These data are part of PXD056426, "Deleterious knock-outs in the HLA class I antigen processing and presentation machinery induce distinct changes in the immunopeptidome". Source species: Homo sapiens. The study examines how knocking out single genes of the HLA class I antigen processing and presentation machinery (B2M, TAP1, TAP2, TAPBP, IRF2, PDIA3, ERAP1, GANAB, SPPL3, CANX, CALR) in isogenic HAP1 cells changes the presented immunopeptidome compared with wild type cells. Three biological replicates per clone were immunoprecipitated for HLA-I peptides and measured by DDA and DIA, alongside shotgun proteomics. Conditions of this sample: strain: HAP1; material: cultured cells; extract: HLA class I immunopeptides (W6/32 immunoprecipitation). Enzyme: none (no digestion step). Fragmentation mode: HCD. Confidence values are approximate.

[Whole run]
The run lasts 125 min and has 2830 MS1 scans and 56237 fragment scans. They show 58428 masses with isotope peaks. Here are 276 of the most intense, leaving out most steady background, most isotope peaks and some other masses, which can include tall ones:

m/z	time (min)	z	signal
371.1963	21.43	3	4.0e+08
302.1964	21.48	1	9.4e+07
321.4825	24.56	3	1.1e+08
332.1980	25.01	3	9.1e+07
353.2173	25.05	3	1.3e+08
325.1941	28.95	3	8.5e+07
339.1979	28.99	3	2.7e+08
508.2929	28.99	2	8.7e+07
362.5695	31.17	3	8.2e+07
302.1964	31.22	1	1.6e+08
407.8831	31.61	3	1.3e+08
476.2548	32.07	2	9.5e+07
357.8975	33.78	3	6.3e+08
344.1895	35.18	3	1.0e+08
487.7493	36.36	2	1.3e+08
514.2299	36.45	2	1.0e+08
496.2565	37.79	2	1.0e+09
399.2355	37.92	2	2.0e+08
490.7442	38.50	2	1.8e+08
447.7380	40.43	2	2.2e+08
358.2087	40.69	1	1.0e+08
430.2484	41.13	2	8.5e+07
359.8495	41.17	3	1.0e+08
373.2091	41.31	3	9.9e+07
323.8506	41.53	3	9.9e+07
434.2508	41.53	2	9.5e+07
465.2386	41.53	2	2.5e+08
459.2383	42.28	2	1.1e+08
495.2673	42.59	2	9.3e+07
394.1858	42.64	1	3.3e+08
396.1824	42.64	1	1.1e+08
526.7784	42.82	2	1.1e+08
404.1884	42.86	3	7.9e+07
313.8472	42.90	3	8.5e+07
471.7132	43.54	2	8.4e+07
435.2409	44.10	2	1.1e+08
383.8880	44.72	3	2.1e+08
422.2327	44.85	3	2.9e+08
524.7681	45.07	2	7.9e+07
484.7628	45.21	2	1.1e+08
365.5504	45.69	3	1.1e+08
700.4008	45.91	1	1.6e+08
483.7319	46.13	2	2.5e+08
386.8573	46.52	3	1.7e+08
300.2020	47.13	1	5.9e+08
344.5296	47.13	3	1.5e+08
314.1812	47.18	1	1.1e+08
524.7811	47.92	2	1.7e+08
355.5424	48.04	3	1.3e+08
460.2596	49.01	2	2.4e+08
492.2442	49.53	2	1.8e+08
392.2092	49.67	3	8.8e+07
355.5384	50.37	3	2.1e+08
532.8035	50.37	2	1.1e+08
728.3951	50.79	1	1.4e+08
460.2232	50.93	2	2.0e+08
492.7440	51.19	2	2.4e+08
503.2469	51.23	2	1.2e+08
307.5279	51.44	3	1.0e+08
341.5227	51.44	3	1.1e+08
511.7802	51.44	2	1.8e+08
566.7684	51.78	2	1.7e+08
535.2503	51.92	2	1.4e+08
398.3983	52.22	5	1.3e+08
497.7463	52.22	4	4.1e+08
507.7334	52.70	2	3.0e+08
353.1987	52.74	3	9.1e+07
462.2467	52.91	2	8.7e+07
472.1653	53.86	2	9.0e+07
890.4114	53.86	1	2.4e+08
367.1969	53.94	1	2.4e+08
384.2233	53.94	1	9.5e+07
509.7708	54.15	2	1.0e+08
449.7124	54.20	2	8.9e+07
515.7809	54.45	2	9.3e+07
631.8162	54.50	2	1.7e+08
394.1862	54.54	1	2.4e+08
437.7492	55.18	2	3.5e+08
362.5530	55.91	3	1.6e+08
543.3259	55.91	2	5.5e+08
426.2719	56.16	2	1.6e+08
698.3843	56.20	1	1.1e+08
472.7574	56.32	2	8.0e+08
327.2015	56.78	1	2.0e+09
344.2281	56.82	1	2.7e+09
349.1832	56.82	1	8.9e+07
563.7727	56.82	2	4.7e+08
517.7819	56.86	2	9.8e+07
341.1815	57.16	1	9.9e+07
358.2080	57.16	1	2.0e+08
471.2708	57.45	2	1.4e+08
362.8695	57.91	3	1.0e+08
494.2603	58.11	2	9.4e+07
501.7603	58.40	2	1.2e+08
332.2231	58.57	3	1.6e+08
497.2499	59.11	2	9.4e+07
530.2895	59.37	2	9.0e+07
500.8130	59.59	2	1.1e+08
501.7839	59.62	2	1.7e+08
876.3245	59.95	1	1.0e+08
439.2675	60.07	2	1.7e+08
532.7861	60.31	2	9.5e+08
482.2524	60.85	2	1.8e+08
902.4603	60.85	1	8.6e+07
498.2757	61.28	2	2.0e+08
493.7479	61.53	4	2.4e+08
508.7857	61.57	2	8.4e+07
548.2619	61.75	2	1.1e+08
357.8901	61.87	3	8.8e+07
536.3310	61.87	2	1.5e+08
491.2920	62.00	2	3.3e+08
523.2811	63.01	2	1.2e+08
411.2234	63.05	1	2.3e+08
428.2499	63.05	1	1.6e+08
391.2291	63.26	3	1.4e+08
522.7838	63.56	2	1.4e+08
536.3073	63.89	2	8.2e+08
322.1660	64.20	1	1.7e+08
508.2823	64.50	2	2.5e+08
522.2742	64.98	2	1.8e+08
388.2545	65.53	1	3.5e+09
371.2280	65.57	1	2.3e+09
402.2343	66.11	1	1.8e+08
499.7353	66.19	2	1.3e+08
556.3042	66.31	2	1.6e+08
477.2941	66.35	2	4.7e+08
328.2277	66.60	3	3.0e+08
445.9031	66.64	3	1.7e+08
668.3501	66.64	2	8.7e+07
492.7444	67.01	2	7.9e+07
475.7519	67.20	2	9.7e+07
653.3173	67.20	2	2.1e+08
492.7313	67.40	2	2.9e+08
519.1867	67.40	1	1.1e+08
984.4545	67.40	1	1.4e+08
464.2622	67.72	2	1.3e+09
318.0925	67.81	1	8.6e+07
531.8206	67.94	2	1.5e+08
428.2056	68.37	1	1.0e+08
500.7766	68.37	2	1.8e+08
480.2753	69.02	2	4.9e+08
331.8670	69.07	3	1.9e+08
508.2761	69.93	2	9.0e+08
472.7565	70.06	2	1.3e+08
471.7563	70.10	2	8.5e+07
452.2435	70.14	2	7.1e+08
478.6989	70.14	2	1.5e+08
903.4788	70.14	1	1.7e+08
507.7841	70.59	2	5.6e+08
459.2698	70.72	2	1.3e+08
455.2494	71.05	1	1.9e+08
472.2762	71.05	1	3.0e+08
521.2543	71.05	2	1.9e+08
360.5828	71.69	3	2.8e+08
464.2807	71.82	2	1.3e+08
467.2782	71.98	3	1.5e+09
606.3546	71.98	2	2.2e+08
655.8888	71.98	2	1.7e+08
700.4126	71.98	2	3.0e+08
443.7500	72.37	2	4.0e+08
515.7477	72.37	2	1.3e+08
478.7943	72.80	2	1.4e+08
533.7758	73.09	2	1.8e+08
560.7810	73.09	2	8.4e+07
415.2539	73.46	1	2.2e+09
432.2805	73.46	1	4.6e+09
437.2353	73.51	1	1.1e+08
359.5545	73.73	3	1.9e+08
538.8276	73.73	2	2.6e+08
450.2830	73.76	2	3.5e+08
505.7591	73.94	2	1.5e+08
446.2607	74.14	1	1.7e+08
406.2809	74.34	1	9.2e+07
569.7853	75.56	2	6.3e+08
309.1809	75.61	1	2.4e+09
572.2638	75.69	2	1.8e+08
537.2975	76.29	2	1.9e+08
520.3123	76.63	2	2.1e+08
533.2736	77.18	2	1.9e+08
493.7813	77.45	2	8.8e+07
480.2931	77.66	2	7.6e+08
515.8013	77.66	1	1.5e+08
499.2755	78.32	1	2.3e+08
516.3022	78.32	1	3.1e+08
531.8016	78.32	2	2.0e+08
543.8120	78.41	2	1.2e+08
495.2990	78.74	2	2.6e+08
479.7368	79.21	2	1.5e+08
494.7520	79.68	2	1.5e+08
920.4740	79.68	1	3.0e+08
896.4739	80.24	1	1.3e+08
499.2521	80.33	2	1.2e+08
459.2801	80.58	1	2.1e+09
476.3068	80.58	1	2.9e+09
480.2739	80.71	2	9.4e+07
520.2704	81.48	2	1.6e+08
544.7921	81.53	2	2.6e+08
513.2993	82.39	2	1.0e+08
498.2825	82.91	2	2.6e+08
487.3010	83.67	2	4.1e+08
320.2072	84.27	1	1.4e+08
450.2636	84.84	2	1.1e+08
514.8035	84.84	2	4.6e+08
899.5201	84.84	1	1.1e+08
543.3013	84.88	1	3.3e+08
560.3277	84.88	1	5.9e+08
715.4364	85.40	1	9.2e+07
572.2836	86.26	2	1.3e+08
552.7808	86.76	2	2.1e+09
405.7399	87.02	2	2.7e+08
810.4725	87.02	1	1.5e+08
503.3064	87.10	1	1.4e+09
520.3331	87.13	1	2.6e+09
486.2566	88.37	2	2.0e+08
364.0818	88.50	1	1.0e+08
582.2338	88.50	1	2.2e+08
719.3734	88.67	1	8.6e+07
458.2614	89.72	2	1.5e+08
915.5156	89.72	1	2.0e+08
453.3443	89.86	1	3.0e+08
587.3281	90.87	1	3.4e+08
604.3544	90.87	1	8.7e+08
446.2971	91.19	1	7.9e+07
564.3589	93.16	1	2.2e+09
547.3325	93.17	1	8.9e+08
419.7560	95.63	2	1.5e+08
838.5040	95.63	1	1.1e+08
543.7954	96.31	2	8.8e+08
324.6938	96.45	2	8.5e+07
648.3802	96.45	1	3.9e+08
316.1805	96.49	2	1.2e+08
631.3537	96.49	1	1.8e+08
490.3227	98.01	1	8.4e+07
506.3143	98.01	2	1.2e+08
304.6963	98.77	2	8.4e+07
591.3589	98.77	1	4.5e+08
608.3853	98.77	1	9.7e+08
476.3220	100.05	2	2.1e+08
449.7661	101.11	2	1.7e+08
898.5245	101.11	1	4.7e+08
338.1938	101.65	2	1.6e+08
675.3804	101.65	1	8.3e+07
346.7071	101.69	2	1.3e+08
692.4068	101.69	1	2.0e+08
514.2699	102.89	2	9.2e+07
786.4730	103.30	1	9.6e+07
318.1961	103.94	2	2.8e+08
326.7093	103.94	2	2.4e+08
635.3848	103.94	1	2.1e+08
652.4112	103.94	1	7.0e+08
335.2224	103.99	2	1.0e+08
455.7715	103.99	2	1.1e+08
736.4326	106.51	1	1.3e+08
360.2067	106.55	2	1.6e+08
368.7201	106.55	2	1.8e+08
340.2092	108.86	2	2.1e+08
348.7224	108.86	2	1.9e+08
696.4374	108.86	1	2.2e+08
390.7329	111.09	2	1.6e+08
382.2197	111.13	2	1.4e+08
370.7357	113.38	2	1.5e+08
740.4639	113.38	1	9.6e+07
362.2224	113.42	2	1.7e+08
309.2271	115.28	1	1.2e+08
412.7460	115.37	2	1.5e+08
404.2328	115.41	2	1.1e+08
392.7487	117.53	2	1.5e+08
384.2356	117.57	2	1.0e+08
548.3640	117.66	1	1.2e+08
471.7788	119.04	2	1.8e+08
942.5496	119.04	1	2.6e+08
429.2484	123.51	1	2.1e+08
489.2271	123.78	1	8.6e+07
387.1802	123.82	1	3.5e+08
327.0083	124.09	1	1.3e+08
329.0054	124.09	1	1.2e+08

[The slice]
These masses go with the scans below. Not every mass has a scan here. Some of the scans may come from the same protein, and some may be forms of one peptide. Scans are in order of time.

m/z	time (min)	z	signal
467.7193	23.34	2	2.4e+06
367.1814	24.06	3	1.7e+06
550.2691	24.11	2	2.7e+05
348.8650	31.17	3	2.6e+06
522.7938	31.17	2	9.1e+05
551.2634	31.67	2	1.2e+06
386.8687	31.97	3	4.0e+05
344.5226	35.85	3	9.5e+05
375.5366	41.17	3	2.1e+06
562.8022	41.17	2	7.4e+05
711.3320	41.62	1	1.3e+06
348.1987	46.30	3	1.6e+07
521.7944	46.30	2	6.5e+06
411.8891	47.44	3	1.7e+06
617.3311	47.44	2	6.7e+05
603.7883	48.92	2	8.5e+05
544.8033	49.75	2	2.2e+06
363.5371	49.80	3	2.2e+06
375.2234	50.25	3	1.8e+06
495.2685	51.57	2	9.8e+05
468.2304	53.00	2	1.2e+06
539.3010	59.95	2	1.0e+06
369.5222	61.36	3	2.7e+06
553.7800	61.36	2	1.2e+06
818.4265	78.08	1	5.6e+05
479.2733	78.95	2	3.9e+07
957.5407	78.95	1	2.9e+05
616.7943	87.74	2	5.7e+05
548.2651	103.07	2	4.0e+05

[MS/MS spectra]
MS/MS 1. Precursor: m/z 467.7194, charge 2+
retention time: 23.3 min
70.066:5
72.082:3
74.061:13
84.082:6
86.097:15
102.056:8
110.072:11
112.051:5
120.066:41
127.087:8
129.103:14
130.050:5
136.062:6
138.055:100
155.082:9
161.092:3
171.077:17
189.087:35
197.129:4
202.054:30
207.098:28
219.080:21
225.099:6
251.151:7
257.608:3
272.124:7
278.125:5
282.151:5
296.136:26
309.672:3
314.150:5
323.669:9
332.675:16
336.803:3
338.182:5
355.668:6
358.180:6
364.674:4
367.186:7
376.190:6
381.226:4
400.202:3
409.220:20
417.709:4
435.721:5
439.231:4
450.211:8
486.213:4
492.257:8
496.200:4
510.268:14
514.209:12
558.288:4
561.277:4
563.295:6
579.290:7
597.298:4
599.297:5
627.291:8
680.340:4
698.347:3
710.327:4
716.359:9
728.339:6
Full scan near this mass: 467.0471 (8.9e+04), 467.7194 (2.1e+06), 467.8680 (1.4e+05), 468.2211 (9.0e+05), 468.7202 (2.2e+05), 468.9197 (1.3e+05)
Leading candidate: AM(ox)ASHLTST - 99%
Source protein: RNA-binding protein 4 (RBM4, Q9BWF3)
Fragment ions:
m/z 120.066: y1
m/z 207.098: y2
m/z 558.288: y5
m/z 716.359: y7
m/z 219.080: b2
m/z 514.209: b5
m/z 257.608: b5++
m/z 627.291: b6
m/z 314.150: b6++
m/z 728.339: b7
m/z 364.674: b7++
m/z 102.056: y1-H2O
m/z 189.087: y2-H2O
m/z 698.347: y7-H2O
m/z 155.082: b2-CH4SO
m/z 450.211: b5-CH4SO
m/z 496.200: b5-H2O
m/z 563.295: b6-CH4SO
m/z 710.327: b7-H2O
m/z 355.668: b7-H2O++
m/z 486.213: a5
m/z 599.297: a6
m/z 435.721: precursor-CH4SO++
m/z 278.125: int. ASH-H2O
m/z 296.136: int. ASH
m/z 338.182: int. SHL
m/z 409.220: int. ASHL
m/z 439.231: int. SHLT
m/z 74.061: immonium T
m/z 86.097: immonium L/I
m/z 110.072: immonium H

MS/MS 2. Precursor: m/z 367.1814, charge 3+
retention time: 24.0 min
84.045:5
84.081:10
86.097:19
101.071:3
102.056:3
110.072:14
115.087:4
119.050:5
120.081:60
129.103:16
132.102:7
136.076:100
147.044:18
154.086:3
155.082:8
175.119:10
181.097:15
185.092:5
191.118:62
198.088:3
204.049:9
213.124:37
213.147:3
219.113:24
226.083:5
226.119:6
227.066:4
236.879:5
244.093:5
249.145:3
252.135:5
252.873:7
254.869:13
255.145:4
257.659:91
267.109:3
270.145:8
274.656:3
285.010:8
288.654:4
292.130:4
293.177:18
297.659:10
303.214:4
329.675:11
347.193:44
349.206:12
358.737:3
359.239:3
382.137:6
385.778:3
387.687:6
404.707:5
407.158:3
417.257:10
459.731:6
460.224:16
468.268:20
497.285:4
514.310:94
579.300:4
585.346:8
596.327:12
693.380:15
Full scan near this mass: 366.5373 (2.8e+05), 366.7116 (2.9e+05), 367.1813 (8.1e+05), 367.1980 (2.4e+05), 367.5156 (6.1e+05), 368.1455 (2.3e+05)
Leading candidate: YQDPQGRHV - 99%
Source protein: DNA damage-binding protein 1 (DDB1, Q16531)
Fragment ions:
m/z 255.145: y2
m/z 468.268: y4
m/z 596.327: y5
m/z 693.380: y6
m/z 347.193: y6++
m/z 404.707: y7++
m/z 292.130: b2
m/z 407.158: b3
m/z 579.300: y5-NH3
m/z 459.731: y8-H2O++
m/z 460.224: y8-NH3++
m/z 84.045: immonium Q-NH3
m/z 101.071: immonium Q
m/z 110.072: immonium H
m/z 136.076: immonium Y

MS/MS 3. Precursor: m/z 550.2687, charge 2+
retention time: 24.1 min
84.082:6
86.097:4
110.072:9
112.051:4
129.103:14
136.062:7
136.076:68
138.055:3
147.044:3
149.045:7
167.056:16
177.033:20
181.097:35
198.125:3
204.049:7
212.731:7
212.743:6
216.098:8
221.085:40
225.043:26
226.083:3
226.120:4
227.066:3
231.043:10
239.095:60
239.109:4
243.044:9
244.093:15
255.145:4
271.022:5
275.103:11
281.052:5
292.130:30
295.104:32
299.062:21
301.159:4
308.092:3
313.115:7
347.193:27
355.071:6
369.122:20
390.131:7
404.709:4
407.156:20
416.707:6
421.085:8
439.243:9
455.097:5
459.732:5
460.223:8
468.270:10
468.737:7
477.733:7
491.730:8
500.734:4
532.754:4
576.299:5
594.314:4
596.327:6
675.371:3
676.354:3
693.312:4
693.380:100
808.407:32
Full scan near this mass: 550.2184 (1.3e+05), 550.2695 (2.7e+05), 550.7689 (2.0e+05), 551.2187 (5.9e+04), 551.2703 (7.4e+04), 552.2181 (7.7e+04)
The same neutral mass as scan 2, in a different charge state and at about the same time. The peaks in common include scan 2's b2, b3, y2, y4, y5, y6, y6++ and y7++.
Leading candidate: YQDPQGRHV - 99%
Source protein: DNA damage-binding protein 1 (DDB1, Q16531)
Fragment ions:
m/z 255.145: y2
m/z 468.270: y4
m/z 596.327: y5
m/z 693.380: y6
m/z 347.193: y6++
m/z 808.407: y7
m/z 404.709: y7++
m/z 468.737: y8++
m/z 292.130: b2
m/z 407.156: b3
m/z 491.730: b8++
m/z 676.354: y6-NH3
m/z 459.732: y8-H2O++
m/z 460.223: y8-NH3++
m/z 275.103: b2-NH3
m/z 390.131: b3-NH3
m/z 198.125: int. PQ-CO
m/z 216.098: int. QD-CO
m/z 226.120: int. PQ
m/z 244.093: int. QD
m/z 439.243: int. PQGR
m/z 576.299: int. PQGRH
m/z 110.072: immonium H
m/z 136.076: immonium Y

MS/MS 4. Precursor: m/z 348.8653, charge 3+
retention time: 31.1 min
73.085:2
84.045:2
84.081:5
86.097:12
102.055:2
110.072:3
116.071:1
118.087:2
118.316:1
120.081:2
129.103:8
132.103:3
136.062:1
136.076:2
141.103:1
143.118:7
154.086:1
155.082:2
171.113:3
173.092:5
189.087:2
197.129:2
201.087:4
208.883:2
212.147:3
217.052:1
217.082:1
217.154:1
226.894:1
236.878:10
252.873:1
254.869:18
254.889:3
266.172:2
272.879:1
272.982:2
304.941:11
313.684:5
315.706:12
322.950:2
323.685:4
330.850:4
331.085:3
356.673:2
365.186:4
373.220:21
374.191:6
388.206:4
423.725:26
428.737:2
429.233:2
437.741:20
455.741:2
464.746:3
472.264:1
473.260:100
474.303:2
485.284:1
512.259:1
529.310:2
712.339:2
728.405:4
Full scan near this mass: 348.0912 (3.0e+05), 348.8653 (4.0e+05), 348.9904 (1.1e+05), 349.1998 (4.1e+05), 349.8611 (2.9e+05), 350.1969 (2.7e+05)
Leading candidate: VAEDRTRVV - 99%
Source protein: Polypeptide N-acetylgalactosaminyltransferase 2 (GALNT2, Q10471)
Fragment ions:
m/z 118.087: y1
m/z 217.154: y2
m/z 474.303: y4
m/z 315.706: y5++
m/z 373.220: y6++
m/z 437.741: y7++
m/z 473.260: y8++
m/z 171.113: b2
m/z 728.405: y6-NH3
m/z 428.737: y7-H2O++
m/z 464.746: y8-NH3++
m/z 455.741: b8-NH3++
m/z 143.118: a2
m/z 173.092: int. AE-CO
m/z 201.087: int. AE
m/z 84.045: immonium E-H2O
m/z 102.055: immonium E

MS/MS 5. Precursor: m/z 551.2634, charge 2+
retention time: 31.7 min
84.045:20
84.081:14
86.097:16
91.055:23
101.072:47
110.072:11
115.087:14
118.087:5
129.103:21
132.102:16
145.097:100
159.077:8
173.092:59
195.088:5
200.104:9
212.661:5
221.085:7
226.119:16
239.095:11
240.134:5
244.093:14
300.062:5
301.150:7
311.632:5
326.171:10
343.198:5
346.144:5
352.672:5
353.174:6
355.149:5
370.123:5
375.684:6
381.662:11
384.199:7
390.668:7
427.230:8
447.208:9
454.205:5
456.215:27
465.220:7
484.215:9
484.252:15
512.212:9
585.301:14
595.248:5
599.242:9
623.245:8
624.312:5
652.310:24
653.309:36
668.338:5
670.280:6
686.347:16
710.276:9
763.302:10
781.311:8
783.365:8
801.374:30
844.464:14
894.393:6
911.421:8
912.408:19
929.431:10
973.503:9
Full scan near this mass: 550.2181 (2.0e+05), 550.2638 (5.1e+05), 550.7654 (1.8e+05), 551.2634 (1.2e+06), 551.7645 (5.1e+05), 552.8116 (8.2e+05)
Leading candidate: TAQDTTGHSAL - 99%
Source protein: Ankycorbin (RAI14, Q9P0K7)
Fragment ions:
m/z 132.102: y1
m/z 427.230: y4
m/z 484.252: y5
m/z 585.301: y6
m/z 686.347: y7
m/z 801.374: y8
m/z 929.431: y9
m/z 465.220: y9++
m/z 173.092: b2
m/z 301.150: b3
m/z 668.338: y7-H2O
m/z 783.365: y8-H2O
m/z 911.421: y9-H2O
m/z 912.408: y9-NH3
m/z 456.215: y9-H2O++
m/z 145.097: a2
m/z 159.077: int. TG
m/z 195.088: int. GH
m/z 200.104: int. AQ
m/z 244.093: int. QD
m/z 84.045: immonium Q-NH3
m/z 86.097: immonium L/I
m/z 101.072: immonium Q
m/z 110.072: immonium H

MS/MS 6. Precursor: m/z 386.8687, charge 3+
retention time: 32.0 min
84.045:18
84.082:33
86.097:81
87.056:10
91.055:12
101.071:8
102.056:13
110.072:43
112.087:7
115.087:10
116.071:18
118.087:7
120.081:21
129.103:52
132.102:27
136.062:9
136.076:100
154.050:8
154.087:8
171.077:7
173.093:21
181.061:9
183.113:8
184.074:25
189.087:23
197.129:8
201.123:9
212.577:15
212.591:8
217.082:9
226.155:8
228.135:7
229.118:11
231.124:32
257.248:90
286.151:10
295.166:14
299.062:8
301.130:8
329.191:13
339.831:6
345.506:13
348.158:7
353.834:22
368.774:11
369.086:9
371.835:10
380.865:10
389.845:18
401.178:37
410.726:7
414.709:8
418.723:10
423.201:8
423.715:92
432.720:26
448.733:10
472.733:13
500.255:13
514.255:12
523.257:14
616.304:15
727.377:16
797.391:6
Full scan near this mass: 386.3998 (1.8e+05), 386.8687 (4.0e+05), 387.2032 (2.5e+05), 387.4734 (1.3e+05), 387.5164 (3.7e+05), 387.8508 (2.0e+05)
Leading candidate: REDTPKHYL - 99%
Source protein: Protocadherin alpha-3 (PCDHA3, Q9Y5H8)
Fragment ions:
m/z 132.102: y1
m/z 295.166: y2
m/z 329.191: y5++
m/z 286.151: b2
m/z 401.178: b3
m/z 727.377: b6
m/z 432.720: b7++
m/z 514.255: b8++
m/z 423.715: b7-H2O++
m/z 380.865: precursor-H2O+++
m/z 84.045: immonium E-H2O
m/z 84.082: immonium K-NH3
m/z 86.097: immonium L/I
m/z 102.056: immonium E
m/z 110.072: immonium H
m/z 112.087: immonium R-NH3
m/z 136.076: immonium Y

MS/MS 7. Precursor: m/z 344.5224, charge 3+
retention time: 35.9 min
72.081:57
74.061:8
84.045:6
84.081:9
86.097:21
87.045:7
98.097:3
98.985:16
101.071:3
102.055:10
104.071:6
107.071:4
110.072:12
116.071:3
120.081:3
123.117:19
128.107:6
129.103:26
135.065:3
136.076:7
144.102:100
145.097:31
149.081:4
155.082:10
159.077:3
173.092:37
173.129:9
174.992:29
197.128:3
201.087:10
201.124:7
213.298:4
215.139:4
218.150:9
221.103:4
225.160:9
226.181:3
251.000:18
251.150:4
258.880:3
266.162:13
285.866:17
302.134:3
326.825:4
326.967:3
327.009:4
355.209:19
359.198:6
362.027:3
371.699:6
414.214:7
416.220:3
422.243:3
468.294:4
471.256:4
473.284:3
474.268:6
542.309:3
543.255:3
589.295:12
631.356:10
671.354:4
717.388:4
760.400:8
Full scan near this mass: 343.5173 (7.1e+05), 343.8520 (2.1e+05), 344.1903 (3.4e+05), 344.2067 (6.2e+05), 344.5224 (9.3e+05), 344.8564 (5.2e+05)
Leading candidate: VTAEYIHKA - 99%
Source protein: Ankycorbin (RAI14, Q9P0K7)
Fragment ions:
m/z 218.150: y2
m/z 355.209: y3
m/z 468.294: y4
m/z 631.356: y5
m/z 760.400: y6
m/z 416.220: y7++
m/z 201.124: b2
m/z 371.699: y6-H2O++
m/z 173.129: a2
m/z 302.134: int. TAE
m/z 414.214: int. YIH
m/z 542.309: int. YIHK
m/z 543.255: int. EYIH
m/z 72.081: immonium V
m/z 74.061: immonium T
m/z 84.045: immonium E-H2O
m/z 84.081: immonium K-NH3
m/z 86.097: immonium L/I
m/z 102.055: immonium E
m/z 110.072: immonium H
m/z 136.076: immonium Y

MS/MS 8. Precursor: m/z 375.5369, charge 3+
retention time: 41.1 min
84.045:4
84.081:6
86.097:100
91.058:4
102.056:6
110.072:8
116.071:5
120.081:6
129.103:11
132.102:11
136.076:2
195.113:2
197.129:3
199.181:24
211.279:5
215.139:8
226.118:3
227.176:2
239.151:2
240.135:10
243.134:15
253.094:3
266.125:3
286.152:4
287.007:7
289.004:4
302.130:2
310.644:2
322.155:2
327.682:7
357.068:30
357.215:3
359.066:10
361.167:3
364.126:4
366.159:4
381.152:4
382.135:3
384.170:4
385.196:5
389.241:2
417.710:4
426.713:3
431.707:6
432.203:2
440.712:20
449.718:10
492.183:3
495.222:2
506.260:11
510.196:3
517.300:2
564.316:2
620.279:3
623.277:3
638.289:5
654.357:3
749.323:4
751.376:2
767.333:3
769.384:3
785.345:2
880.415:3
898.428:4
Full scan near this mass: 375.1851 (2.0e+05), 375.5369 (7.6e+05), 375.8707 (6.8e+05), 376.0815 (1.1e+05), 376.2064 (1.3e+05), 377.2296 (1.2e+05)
Leading candidate: LIEDHQKEL - 99%
Source protein: Pericentrin (PCNT, O95613)
Fragment ions:
m/z 132.102: y1
m/z 389.241: y3
m/z 517.300: y4
m/z 654.357: y5
m/z 327.682: y5++
m/z 769.384: y6
m/z 385.196: y6++
m/z 898.428: y7
m/z 449.718: y7++
m/z 506.260: y8++
m/z 227.176: b2
m/z 243.134: y2-H2O
m/z 751.376: y6-H2O
m/z 880.415: y7-H2O
m/z 440.712: y7-H2O++
m/z 199.181: a2
m/z 253.094: int. DH
m/z 266.125: int. HQ
m/z 364.126: int. EDH-H2O
m/z 381.152: int. DHQ
m/z 382.135: int. EDH
m/z 495.222: int. IEDH
m/z 510.196: int. EDHQ
m/z 84.045: immonium E-H2O
m/z 84.081: immonium K-NH3
m/z 86.097: immonium L/I
m/z 102.056: immonium E
m/z 110.072: immonium H

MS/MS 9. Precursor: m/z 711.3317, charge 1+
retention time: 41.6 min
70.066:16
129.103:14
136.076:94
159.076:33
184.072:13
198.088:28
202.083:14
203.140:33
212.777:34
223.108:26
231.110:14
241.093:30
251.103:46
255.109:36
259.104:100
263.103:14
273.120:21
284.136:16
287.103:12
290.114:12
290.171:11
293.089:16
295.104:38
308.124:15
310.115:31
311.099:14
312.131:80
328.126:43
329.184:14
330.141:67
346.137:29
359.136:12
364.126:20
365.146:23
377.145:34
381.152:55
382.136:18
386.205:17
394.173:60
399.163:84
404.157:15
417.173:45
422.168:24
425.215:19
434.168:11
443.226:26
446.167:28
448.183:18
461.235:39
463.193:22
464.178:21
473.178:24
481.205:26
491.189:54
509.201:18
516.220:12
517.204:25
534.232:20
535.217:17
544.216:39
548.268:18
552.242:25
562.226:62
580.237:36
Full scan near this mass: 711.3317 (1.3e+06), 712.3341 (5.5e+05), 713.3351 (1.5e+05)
Leading candidate: YSGGGSAL - 99%
Source protein: Polypeptide N-acetylgalactosaminyltransferase 2 (GALNT2, Q10471)
Fragment ions:
m/z 203.140: y2
m/z 290.171: y3
m/z 461.235: y6
m/z 548.268: y7
m/z 251.103: b2
m/z 308.124: b3
m/z 365.146: b4
m/z 422.168: b5
m/z 509.201: b6
m/z 580.237: b7
m/z 329.184: y4-H2O
m/z 386.205: y5-H2O
m/z 443.226: y6-H2O
m/z 404.157: b5-H2O
m/z 491.189: b6-H2O
m/z 562.226: b7-H2O
m/z 223.108: a2
m/z 394.173: a5
m/z 481.205: a6
m/z 552.242: a7
m/z 184.072: int. SGG-H2O
m/z 202.083: int. SGG
m/z 259.104: int. SGGG
m/z 273.120: int. GGSA
m/z 136.076: immonium Y

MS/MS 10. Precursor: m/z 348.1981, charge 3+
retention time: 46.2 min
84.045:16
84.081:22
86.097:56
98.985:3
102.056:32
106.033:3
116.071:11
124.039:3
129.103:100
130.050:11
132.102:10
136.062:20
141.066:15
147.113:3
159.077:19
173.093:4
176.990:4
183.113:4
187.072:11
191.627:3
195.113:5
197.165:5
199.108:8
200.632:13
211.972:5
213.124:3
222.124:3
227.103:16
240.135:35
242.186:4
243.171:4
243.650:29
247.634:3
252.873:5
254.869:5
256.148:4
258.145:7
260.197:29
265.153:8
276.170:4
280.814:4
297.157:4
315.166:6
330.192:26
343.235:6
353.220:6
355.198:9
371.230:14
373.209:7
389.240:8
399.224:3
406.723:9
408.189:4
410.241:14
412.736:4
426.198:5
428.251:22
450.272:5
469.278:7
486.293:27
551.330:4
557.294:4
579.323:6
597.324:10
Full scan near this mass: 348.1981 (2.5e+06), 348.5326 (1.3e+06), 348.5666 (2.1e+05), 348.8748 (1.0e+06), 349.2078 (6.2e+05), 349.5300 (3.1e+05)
Leading candidate: GEKLEPEKL - 99%
Source protein: Activity-dependent neuroprotector homeobox protein 2 (ADNP2, Q6IQ32)
Fragment ions:
m/z 132.102: y1
m/z 260.197: y2
m/z 389.240: y3
m/z 486.293: y4
m/z 243.650: y4++
m/z 187.072: b2
m/z 315.166: b3
m/z 428.251: b4
m/z 557.294: b5
m/z 242.186: y2-H2O
m/z 243.171: y2-NH3
m/z 371.230: y3-H2O
m/z 597.324: y5-H2O
m/z 297.157: b3-H2O
m/z 410.241: b4-H2O
m/z 159.077: a2
m/z 355.198: int. PEK
m/z 84.045: immonium E-H2O
m/z 84.081: immonium K-NH3
m/z 86.097: immonium L/I
m/z 102.056: immonium E

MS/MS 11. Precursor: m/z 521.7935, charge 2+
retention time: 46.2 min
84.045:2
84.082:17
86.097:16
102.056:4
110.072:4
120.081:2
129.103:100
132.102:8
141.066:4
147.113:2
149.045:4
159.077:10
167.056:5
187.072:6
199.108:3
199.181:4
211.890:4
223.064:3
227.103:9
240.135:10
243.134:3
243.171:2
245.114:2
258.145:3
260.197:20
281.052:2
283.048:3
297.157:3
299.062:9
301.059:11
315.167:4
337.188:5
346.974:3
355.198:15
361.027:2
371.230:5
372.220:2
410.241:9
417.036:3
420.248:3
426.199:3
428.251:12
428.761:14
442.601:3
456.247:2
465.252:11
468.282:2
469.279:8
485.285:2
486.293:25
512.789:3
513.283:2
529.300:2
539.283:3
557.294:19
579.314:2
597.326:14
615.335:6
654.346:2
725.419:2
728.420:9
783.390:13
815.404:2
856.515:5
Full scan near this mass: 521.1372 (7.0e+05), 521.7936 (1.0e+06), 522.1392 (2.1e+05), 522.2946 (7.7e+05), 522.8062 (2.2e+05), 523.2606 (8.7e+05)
Same neutral mass as scan 10, at another charge and at about the same time. The peaks in common include scan 10's b2, b3, b4, b5, y1, y2 and y4.
Leading candidate: GEKLEPEKL - 99%
Source protein: Activity-dependent neuroprotector homeobox protein 2 (ADNP2, Q6IQ32)
Fragment ions:
m/z 132.102: y1
m/z 260.197: y2
m/z 486.293: y4
m/z 615.335: y5
m/z 728.420: y6
m/z 856.515: y7
m/z 428.761: y7++
m/z 187.072: b2
m/z 315.167: b3
m/z 428.251: b4
m/z 557.294: b5
m/z 654.346: b6
m/z 783.390: b7
m/z 456.247: b8++
m/z 243.171: y2-NH3
m/z 371.230: y3-H2O
m/z 468.282: y4-H2O
m/z 597.326: y5-H2O
m/z 420.248: y7-NH3++
m/z 297.157: b3-H2O
m/z 410.241: b4-H2O
m/z 539.283: b5-H2O
m/z 159.077: a2
m/z 529.300: a5
m/z 512.789: precursor-H2O++
m/z 513.283: precursor-NH3++
m/z 199.108: int. EP-CO
m/z 227.103: int. EP
m/z 240.135: int. EK-H2O
m/z 243.134: int. LE
m/z 258.145: int. EK
m/z 337.188: int. PEK-H2O
m/z 355.198: int. PEK
m/z 84.045: immonium E-H2O
m/z 84.082: immonium K-NH3
m/z 86.097: immonium L/I
m/z 102.056: immonium E

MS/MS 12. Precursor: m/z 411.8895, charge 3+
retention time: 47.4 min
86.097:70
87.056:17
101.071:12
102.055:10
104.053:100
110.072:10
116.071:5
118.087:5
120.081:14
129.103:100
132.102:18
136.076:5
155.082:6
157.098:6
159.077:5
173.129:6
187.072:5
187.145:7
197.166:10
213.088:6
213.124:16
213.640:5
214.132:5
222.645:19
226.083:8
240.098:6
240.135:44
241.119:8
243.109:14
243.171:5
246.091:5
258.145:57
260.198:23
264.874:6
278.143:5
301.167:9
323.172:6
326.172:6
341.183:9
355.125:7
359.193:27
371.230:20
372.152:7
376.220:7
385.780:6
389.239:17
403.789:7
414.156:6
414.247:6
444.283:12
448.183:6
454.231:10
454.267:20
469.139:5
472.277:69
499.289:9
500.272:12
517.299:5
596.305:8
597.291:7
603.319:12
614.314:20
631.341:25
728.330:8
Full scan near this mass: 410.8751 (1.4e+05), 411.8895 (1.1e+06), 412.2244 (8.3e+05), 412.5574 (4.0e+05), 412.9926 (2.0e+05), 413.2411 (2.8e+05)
Leading candidate: KETIMNQEKL - 99%
Source protein: Transcription factor BTF3 (BTF3, P20290)
Fragment ions:
m/z 132.102: y1
m/z 260.198: y2
m/z 389.239: y3
m/z 517.299: y4
m/z 631.341: y5
m/z 258.145: b2
m/z 359.193: b3
m/z 472.277: b4
m/z 603.319: b5
m/z 243.171: y2-NH3
m/z 371.230: y3-H2O
m/z 499.289: y4-H2O
m/z 500.272: y4-NH3
m/z 614.314: y5-NH3
m/z 240.135: b2-H2O
m/z 241.119: b2-NH3
m/z 341.183: b3-H2O
m/z 454.267: b4-H2O
m/z 444.283: a4
m/z 243.109: int. NQ
m/z 246.091: int. MN
m/z 372.152: int. NQE
m/z 86.097: immonium L/I
m/z 87.056: immonium N
m/z 101.071: immonium Q
m/z 102.055: immonium E
m/z 104.053: immonium M

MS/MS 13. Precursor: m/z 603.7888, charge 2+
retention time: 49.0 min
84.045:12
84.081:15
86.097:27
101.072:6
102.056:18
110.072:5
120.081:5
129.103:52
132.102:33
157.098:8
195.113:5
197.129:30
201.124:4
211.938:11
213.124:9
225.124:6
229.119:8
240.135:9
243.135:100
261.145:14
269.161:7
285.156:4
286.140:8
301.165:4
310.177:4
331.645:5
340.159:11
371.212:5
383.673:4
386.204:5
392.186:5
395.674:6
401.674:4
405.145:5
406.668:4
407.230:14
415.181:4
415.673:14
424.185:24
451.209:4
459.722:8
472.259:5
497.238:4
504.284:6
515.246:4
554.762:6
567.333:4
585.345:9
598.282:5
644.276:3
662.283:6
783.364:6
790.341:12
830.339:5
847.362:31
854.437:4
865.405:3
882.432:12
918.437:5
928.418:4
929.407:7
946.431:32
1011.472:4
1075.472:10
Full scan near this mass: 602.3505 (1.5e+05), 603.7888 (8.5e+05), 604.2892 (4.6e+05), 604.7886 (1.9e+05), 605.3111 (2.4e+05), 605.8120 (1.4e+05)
Leading candidate: KEQEM(ox)QGVEL - 99%
Source protein: Pericentrin (PCNT, O95613)
Fragment ions:
m/z 132.102: y1
m/z 261.145: y2
m/z 386.204: b3
m/z 515.246: b4
m/z 662.283: b5
m/z 331.645: b5++
m/z 790.341: b6
m/z 395.674: b6++
m/z 847.362: b7
m/z 424.185: b7++
m/z 946.431: b8
m/z 1075.472: b9
m/z 243.135: y2-H2O
m/z 240.135: b2-H2O
m/z 497.238: b4-H2O
m/z 598.282: b5-CH4SO
m/z 644.276: b5-H2O
m/z 783.364: b7-CH4SO
m/z 830.339: b7-NH3
m/z 415.181: b7-H2O++
m/z 415.673: b7-NH3++
m/z 882.432: b8-CH4SO
m/z 928.418: b8-H2O
m/z 929.407: b8-NH3
m/z 1011.472: b9-CH4SO
m/z 918.437: a8
m/z 129.103: int. GV-CO
m/z 157.098: int. GV
m/z 201.124: int. VE-CO
m/z 229.119: int. VE
m/z 285.156: int. QGV
m/z 286.140: int. GVE
m/z 405.145: int. QEM(ox)
m/z 84.045: immonium E-H2O
m/z 84.081: immonium K-NH3
m/z 86.097: immonium L/I
m/z 101.072: immonium Q
m/z 102.056: immonium E

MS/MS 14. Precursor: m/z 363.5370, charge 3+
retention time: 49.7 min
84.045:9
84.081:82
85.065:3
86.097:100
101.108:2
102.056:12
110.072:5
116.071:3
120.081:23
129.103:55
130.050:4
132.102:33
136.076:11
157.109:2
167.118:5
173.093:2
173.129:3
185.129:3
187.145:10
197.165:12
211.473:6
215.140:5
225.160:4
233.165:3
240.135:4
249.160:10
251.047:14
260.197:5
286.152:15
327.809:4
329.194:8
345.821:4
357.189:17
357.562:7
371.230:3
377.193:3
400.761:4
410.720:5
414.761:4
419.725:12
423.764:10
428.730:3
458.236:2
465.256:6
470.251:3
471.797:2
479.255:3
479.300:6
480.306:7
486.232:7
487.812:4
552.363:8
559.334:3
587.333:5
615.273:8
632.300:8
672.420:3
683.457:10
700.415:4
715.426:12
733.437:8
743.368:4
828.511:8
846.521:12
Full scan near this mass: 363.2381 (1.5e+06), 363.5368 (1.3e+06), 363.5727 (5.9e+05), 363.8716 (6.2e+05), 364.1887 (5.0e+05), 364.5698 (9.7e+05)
Leading candidate: REAEEKLTL - 99%
Source protein: Pericentrin (PCNT, O95613)
Fragment ions:
m/z 132.102: y1
m/z 286.152: b2
m/z 357.189: b3
m/z 486.232: b4
m/z 615.273: b5
m/z 743.368: b6
m/z 428.730: b7++
m/z 479.255: b8++
m/z 215.140: y2-H2O
m/z 458.236: y8-NH3++
m/z 419.725: b7-H2O++
m/z 470.251: b8-H2O++
m/z 329.194: a3
m/z 371.230: int. EKL
m/z 84.045: immonium E-H2O
m/z 84.081: immonium K-NH3
m/z 86.097: immonium L/I
m/z 101.108: immonium K
m/z 102.056: immonium E

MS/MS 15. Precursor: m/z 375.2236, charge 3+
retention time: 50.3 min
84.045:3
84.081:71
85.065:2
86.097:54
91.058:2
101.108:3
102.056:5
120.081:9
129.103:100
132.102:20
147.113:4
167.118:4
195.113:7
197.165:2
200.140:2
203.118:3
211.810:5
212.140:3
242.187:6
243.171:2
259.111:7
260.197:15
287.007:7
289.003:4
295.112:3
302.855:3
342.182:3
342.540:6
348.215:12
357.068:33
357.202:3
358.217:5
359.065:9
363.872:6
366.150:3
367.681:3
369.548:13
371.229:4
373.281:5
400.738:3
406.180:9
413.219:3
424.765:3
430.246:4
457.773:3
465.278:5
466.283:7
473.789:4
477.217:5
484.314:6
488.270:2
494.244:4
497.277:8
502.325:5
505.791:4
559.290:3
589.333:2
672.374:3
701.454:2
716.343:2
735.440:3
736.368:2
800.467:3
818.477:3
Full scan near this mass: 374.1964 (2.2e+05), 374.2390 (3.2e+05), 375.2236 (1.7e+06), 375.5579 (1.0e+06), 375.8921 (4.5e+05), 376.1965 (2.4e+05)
Leading candidate: KM(ox)FAKELKL - 99%
Source protein: U3 small nucleolar ribonucleoprotein protein IMP4 (IMP4, Q96G21)
Fragment ions:
m/z 132.102: y1
m/z 260.197: y2
m/z 373.281: y3
m/z 502.325: y4
m/z 701.454: y6
m/z 424.765: y7++
m/z 494.244: b4
m/z 242.187: y2-H2O
m/z 243.171: y2-NH3
m/z 484.314: y4-H2O
m/z 212.140: b2-CH4SO
m/z 259.111: b2-NH3
m/z 406.180: b3-NH3
m/z 430.246: b4-CH4SO
m/z 477.217: b4-NH3
m/z 367.681: b6-NH3++
m/z 800.467: b7-CH4SO
m/z 488.270: b8-NH3++
m/z 101.108: a1
m/z 369.548: precursor-NH3+++
m/z 366.150: int. M(ox)FA
m/z 371.229: int. KEL
m/z 84.045: immonium E-H2O
m/z 84.081: immonium K-NH3
m/z 86.097: immonium L/I
m/z 102.056: immonium E
m/z 120.081: immonium F

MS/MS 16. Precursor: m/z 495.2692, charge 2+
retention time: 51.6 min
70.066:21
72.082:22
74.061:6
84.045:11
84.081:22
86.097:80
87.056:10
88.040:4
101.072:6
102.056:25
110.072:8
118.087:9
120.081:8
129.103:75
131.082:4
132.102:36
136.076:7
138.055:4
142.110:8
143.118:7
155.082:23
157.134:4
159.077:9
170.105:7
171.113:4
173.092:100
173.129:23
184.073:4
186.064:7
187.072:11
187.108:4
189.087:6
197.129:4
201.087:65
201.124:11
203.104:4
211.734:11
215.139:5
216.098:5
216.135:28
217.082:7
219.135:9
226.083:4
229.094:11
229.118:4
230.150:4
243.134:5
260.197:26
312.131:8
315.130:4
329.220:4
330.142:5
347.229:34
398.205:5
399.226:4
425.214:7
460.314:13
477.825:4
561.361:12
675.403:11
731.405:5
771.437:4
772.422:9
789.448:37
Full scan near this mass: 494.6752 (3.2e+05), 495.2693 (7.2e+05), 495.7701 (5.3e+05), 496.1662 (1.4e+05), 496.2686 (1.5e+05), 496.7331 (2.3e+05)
Leading candidate: AENNTLSKL - 99%
Source protein: RAD50-interacting protein 1 (RINT1, Q6NUQ1)
Fragment ions:
m/z 132.102: y1
m/z 260.197: y2
m/z 347.229: y3
m/z 460.314: y4
m/z 561.361: y5
m/z 675.403: y6
m/z 789.448: y7
m/z 201.087: b2
m/z 315.130: b3
m/z 329.220: y3-H2O
m/z 771.437: y7-H2O
m/z 772.422: y7-NH3
m/z 173.092: a2
m/z 173.129: int. LS-CO
m/z 197.129: int. TL-H2O
m/z 201.124: int. LS
m/z 215.139: int. TL
m/z 216.098: int. NT
m/z 216.135: int. SK
m/z 229.094: int. NN
m/z 312.131: int. NNT-H2O
m/z 330.142: int. NNT
m/z 74.061: immonium T
m/z 84.045: immonium E-H2O
m/z 84.081: immonium K-NH3
m/z 86.097: immonium L/I
m/z 87.056: immonium N
m/z 102.056: immonium E

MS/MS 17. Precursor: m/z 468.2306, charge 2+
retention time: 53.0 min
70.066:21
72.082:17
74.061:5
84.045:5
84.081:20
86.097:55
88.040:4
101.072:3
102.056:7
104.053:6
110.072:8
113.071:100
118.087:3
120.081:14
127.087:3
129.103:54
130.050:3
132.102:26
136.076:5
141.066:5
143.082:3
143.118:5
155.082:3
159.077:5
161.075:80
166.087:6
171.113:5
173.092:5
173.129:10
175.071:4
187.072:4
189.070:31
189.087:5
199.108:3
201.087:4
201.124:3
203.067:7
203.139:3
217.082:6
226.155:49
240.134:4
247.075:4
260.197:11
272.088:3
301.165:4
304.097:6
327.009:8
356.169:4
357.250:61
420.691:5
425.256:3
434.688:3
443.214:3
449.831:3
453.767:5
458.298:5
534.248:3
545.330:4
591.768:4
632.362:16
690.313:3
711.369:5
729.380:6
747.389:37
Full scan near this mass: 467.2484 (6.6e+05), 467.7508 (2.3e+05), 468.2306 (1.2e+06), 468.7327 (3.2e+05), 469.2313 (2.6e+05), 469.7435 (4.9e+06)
Leading candidate: GMDSSTPKL - 99%
Source protein: Cell division cycle 7-related protein kinase (CDC7, O00311)
Fragment ions:
m/z 132.102: y1
m/z 260.197: y2
m/z 357.250: y3
m/z 458.298: y4
m/z 545.330: y5
m/z 632.362: y6
m/z 747.389: y7
m/z 189.070: b2
m/z 304.097: b3
m/z 729.380: y7-H2O
m/z 161.075: a2
m/z 171.113: int. TP-CO
m/z 175.071: int. SS
m/z 189.087: int. ST
m/z 199.108: int. TP
m/z 203.067: int. DS
m/z 226.155: int. PK
m/z 247.075: int. MD
m/z 70.066: immonium P
m/z 74.061: immonium T
m/z 84.081: immonium K-NH3
m/z 86.097: immonium L/I
m/z 88.040: immonium D
m/z 104.053: immonium M

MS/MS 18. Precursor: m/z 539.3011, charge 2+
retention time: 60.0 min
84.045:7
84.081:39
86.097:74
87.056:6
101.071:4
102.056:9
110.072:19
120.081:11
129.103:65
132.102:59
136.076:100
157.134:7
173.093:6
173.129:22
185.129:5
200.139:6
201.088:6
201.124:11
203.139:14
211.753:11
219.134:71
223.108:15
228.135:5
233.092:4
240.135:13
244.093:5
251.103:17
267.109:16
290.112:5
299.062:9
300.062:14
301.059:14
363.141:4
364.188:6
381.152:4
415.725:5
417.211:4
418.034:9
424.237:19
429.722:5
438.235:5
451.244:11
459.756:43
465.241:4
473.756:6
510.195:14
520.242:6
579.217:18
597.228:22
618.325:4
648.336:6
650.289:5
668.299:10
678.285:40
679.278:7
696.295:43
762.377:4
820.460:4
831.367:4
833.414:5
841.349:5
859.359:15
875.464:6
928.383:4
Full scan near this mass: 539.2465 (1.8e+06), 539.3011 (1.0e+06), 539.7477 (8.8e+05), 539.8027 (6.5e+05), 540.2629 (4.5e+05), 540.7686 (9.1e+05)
Leading candidate: KEFDKNIAL - 99%
Source protein: FYVE, RhoGEF and PH domain-containing protein 6 (FGD6, Q6ZV73)
Fragment ions:
m/z 132.102: y1
m/z 203.139: y2
m/z 820.460: y7
m/z 520.242: b4
m/z 648.336: b5
m/z 762.377: b6
m/z 875.464: b7
m/z 438.235: b7++
m/z 473.756: b8++
m/z 185.129: y2-H2O
m/z 240.135: b2-H2O
m/z 429.722: b7-NH3++
m/z 465.241: b8-NH3++
m/z 84.045: immonium E-H2O
m/z 84.081: immonium K-NH3
m/z 86.097: immonium L/I
m/z 87.056: immonium N
m/z 102.056: immonium E
m/z 120.081: immonium F

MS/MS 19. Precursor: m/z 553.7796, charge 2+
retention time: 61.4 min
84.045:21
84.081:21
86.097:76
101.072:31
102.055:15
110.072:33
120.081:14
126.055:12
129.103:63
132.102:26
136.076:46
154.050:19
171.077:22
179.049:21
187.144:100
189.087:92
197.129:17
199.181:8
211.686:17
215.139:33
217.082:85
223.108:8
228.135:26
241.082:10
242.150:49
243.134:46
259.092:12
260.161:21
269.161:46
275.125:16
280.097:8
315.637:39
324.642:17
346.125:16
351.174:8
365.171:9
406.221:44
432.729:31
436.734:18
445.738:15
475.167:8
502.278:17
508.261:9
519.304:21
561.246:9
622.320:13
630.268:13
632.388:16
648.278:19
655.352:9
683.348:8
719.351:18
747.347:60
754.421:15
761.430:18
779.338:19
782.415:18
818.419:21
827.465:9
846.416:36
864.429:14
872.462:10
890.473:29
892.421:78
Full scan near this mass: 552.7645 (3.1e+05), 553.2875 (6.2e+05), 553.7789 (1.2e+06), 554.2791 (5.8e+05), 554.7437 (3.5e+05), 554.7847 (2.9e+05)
Leading candidate: SEEELIHHL - 99%
Source protein: Activity-dependent neuroprotector homeobox protein 2 (ADNP2, Q6IQ32)
Fragment ions:
m/z 132.102: y1
m/z 269.161: y2
m/z 406.221: y3
m/z 519.304: y4
m/z 632.388: y5
m/z 761.430: y6
m/z 890.473: y7
m/z 445.738: y7++
m/z 217.082: b2
m/z 346.125: b3
m/z 475.167: b4
m/z 872.462: y7-H2O
m/z 436.734: y7-H2O++
m/z 189.087: a2
m/z 84.045: immonium E-H2O
m/z 86.097: immonium L/I
m/z 102.055: immonium E
m/z 110.072: immonium H

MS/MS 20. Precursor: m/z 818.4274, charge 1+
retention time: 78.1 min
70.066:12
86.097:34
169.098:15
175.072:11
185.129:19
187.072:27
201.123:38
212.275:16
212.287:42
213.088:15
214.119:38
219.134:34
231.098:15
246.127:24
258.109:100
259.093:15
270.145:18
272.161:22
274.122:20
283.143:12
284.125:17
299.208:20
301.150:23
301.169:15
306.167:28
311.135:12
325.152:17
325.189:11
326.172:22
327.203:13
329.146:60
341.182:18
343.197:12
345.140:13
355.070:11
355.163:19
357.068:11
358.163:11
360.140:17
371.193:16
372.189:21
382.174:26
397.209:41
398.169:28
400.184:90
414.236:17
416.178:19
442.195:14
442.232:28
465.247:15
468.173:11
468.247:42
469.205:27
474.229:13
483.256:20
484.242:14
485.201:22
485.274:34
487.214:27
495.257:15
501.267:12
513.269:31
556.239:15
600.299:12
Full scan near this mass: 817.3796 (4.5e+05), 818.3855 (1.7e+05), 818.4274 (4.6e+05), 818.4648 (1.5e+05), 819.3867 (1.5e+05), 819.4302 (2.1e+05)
Leading candidate: GEAAALSSL - 95%
Source protein: Codanin-1 (CDAN1, Q8IWY9)
Fragment ions:
m/z 219.134: y2
m/z 306.167: y3
m/z 187.072: b2
m/z 258.109: b3
m/z 329.146: b4
m/z 400.184: b5
m/z 513.269: b6
m/z 600.299: b7
m/z 201.123: y2-H2O
m/z 311.135: b4-H2O
m/z 382.174: b5-H2O
m/z 495.257: b6-H2O
m/z 301.150: a4
m/z 372.189: a5
m/z 485.274: a6
m/z 214.119: int. AAA
m/z 272.161: int. ALS
m/z 327.203: int. AAAL
m/z 343.197: int. AALS
m/z 86.097: immonium L/I

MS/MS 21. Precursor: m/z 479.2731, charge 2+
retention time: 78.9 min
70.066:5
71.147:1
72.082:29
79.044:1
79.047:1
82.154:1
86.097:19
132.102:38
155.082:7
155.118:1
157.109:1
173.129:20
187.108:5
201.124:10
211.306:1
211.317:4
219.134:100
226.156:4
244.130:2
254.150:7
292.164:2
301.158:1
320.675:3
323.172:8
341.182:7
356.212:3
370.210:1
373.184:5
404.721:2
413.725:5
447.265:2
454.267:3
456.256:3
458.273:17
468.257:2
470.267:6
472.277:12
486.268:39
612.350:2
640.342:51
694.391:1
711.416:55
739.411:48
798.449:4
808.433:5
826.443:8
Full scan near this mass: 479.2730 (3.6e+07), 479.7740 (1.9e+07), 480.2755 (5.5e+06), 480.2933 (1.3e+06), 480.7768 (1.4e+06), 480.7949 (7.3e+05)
Leading candidate: RESIPGVSL - 99%
Source protein: Mitochondrial tRNA methylthiotransferase CDK5RAP1 (CDK5RAP1, Q96SZ6)
Fragment ions:
m/z 132.102: y1
m/z 219.134: y2
m/z 472.277: y5
m/z 373.184: b3
m/z 486.268: b4
m/z 292.164: b5++
m/z 640.342: b6
m/z 320.675: b6++
m/z 739.411: b7
m/z 370.210: b7++
m/z 826.443: b8
m/z 413.725: b8++
m/z 201.124: y2-H2O
m/z 454.267: y5-H2O
m/z 468.257: b4-H2O
m/z 808.433: b8-H2O
m/z 404.721: b8-H2O++
m/z 458.273: a4
m/z 612.350: a6
m/z 711.416: a7
m/z 798.449: a8
m/z 470.267: precursor-H2O++
m/z 155.082: int. PG
m/z 187.108: int. VS
m/z 244.130: int. GVS
m/z 254.150: int. PGV
m/z 341.182: int. PGVS
m/z 70.066: immonium P
m/z 72.082: immonium V
m/z 86.097: immonium L/I

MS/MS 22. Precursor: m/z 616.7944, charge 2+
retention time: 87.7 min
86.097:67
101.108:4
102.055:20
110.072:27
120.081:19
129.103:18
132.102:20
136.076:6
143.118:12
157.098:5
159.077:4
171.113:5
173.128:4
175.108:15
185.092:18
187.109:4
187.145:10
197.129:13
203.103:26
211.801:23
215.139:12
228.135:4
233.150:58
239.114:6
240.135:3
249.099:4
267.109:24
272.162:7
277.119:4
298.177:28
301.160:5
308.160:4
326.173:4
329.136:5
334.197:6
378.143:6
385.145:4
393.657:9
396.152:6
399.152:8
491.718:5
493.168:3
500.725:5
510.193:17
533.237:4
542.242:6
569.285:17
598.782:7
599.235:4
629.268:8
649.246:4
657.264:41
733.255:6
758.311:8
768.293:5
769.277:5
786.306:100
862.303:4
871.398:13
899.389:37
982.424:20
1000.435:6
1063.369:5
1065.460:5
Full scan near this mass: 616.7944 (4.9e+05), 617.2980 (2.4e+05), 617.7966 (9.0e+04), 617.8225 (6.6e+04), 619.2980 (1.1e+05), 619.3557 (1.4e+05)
Leading candidate: HEENFEITTL - 99%
Source protein: CCA tRNA nucleotidyltransferase 1, mitochondrial (TRNT1, Q96Q11)
Fragment ions:
m/z 132.102: y1
m/z 233.150: y2
m/z 334.197: y3
m/z 267.109: b2
m/z 396.152: b3
m/z 510.193: b4
m/z 657.264: b5
m/z 329.136: b5++
m/z 786.306: b6
m/z 393.657: b6++
m/z 899.389: b7
m/z 1000.435: b8
m/z 500.725: b8++
m/z 215.139: y2-H2O
m/z 249.099: b2-H2O
m/z 378.143: b3-H2O
m/z 493.168: b4-NH3
m/z 768.293: b6-H2O
m/z 769.277: b6-NH3
m/z 385.145: b6-NH3++
m/z 982.424: b8-H2O
m/z 491.718: b8-H2O++
m/z 542.242: b9-H2O++
m/z 239.114: a2
m/z 629.268: a5
m/z 758.311: a6
m/z 871.398: a7
m/z 175.108: int. TT-CO
m/z 185.092: int. TT-H2O
m/z 203.103: int. TT
m/z 277.119: int. FE
m/z 86.097: immonium L/I
m/z 102.055: immonium E
m/z 110.072: immonium H
m/z 120.081: immonium F

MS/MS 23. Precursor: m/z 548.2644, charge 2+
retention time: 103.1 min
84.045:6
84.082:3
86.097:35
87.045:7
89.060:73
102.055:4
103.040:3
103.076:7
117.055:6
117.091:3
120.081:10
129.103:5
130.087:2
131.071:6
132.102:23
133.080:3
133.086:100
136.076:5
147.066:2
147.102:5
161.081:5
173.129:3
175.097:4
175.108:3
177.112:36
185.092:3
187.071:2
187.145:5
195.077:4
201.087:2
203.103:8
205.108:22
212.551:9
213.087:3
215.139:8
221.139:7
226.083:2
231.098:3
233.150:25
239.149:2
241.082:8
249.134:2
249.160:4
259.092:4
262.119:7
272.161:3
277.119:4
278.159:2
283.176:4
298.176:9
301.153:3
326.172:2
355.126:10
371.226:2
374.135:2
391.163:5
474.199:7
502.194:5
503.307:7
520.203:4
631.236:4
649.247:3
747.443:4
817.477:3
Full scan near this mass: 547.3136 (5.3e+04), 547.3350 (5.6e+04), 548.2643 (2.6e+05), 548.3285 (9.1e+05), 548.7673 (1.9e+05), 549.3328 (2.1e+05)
Relative to scan 22, this peptide measures about 137.06 Da lighter. Shared peaks include scan 22's y1 and y2. Shifted by that mass: scan 22's b3 to 259.092 (b2 here), b5 to 520.203 (b4 here), b6 to 649.247 (b5 here).
Leading candidate: EENFEITTL - 99%
Source protein: CCA tRNA nucleotidyltransferase 1, mitochondrial (TRNT1, Q96Q11)
Fragment ions:
m/z 132.102: y1
m/z 233.150: y2
m/z 259.092: b2
m/z 520.203: b4
m/z 649.247: b5
m/z 215.139: y2-H2O
m/z 241.082: b2-H2O
m/z 355.126: b3-H2O
m/z 502.194: b4-H2O
m/z 631.236: b5-H2O
m/z 102.055: a1
m/z 231.098: a2
m/z 391.163: int. ENF
m/z 84.045: immonium E-H2O
m/z 86.097: immonium L/I
m/z 120.081: immonium F

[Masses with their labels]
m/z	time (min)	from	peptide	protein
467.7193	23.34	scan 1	AM(ox)ASHLTST	RBM4
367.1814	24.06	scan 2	YQDPQGRHV	DDB1
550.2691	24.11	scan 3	YQDPQGRHV	DDB1
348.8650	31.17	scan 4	VAEDRTRVV	GALNT2
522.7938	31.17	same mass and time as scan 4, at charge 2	VAEDRTRVV	GALNT2
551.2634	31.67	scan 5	TAQDTTGHSAL	RAI14
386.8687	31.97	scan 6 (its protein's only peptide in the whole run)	REDTPKHYL	PCDHA3 (rests on one peptide)
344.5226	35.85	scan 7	VTAEYIHKA	RAI14
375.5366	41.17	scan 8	LIEDHQKEL	PCNT
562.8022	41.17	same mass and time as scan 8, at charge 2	LIEDHQKEL	PCNT
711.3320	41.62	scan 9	YSGGGSAL	GALNT2
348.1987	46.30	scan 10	GEKLEPEKL	ADNP2
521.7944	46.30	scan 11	GEKLEPEKL	ADNP2
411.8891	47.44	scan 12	KETIMNQEKL	BTF3
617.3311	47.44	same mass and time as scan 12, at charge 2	KETIMNQEKL	BTF3
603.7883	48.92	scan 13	KEQEM(ox)QGVEL	PCNT
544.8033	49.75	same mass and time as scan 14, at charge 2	REAEEKLTL	PCNT
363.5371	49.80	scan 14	REAEEKLTL	PCNT
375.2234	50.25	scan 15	KM(ox)FAKELKL	IMP4
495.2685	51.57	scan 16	AENNTLSKL	RINT1
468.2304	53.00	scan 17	GMDSSTPKL	CDC7
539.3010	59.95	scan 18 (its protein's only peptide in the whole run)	KEFDKNIAL	FGD6 (rests on one peptide)
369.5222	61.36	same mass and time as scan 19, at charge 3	SEEELIHHL	ADNP2
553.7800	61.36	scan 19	SEEELIHHL	ADNP2
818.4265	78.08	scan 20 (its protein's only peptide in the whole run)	GEAAALSSL	CDAN1 (rests on one peptide)
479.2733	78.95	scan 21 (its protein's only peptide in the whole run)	RESIPGVSL	CDK5RAP1 (rests on one peptide)
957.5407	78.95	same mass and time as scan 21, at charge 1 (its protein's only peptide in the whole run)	RESIPGVSL	CDK5RAP1 (rests on one peptide)
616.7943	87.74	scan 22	HEENFEITTL	TRNT1
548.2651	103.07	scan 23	EENFEITTL	TRNT1

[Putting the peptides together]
- Scans 4 and 9: 2 peptides of Polypeptide N-acetylgalactosaminyltransferase 2 (GALNT2, Q10471). These scans cover residues 24-31 and 241-249 of its 571 residues.
- Scans 5 and 7: 2 peptides of Ankycorbin (RAI14, Q9P0K7). These scans cover residues 80-90 and 671-679 of its 980 residues.
- Scans 8, 13 and 14: 3 peptides of Pericentrin (PCNT, O95613). These scans cover residues 723-731, 761-769 and 2463-2472 of its 3336 residues.
- Scans 10, 11 and 19: 2 peptides of Activity-dependent neuroprotector homeobox protein 2 (ADNP2, Q6IQ32). These scans cover residues 724-732 and 757-765 of its 1131 residues.
- Scans 22 and 23: 2 peptides of CCA tRNA nucleotidyltransferase 1, mitochondrial (TRNT1, Q96Q11). These scans cover residues 116-125 of its 434 residues.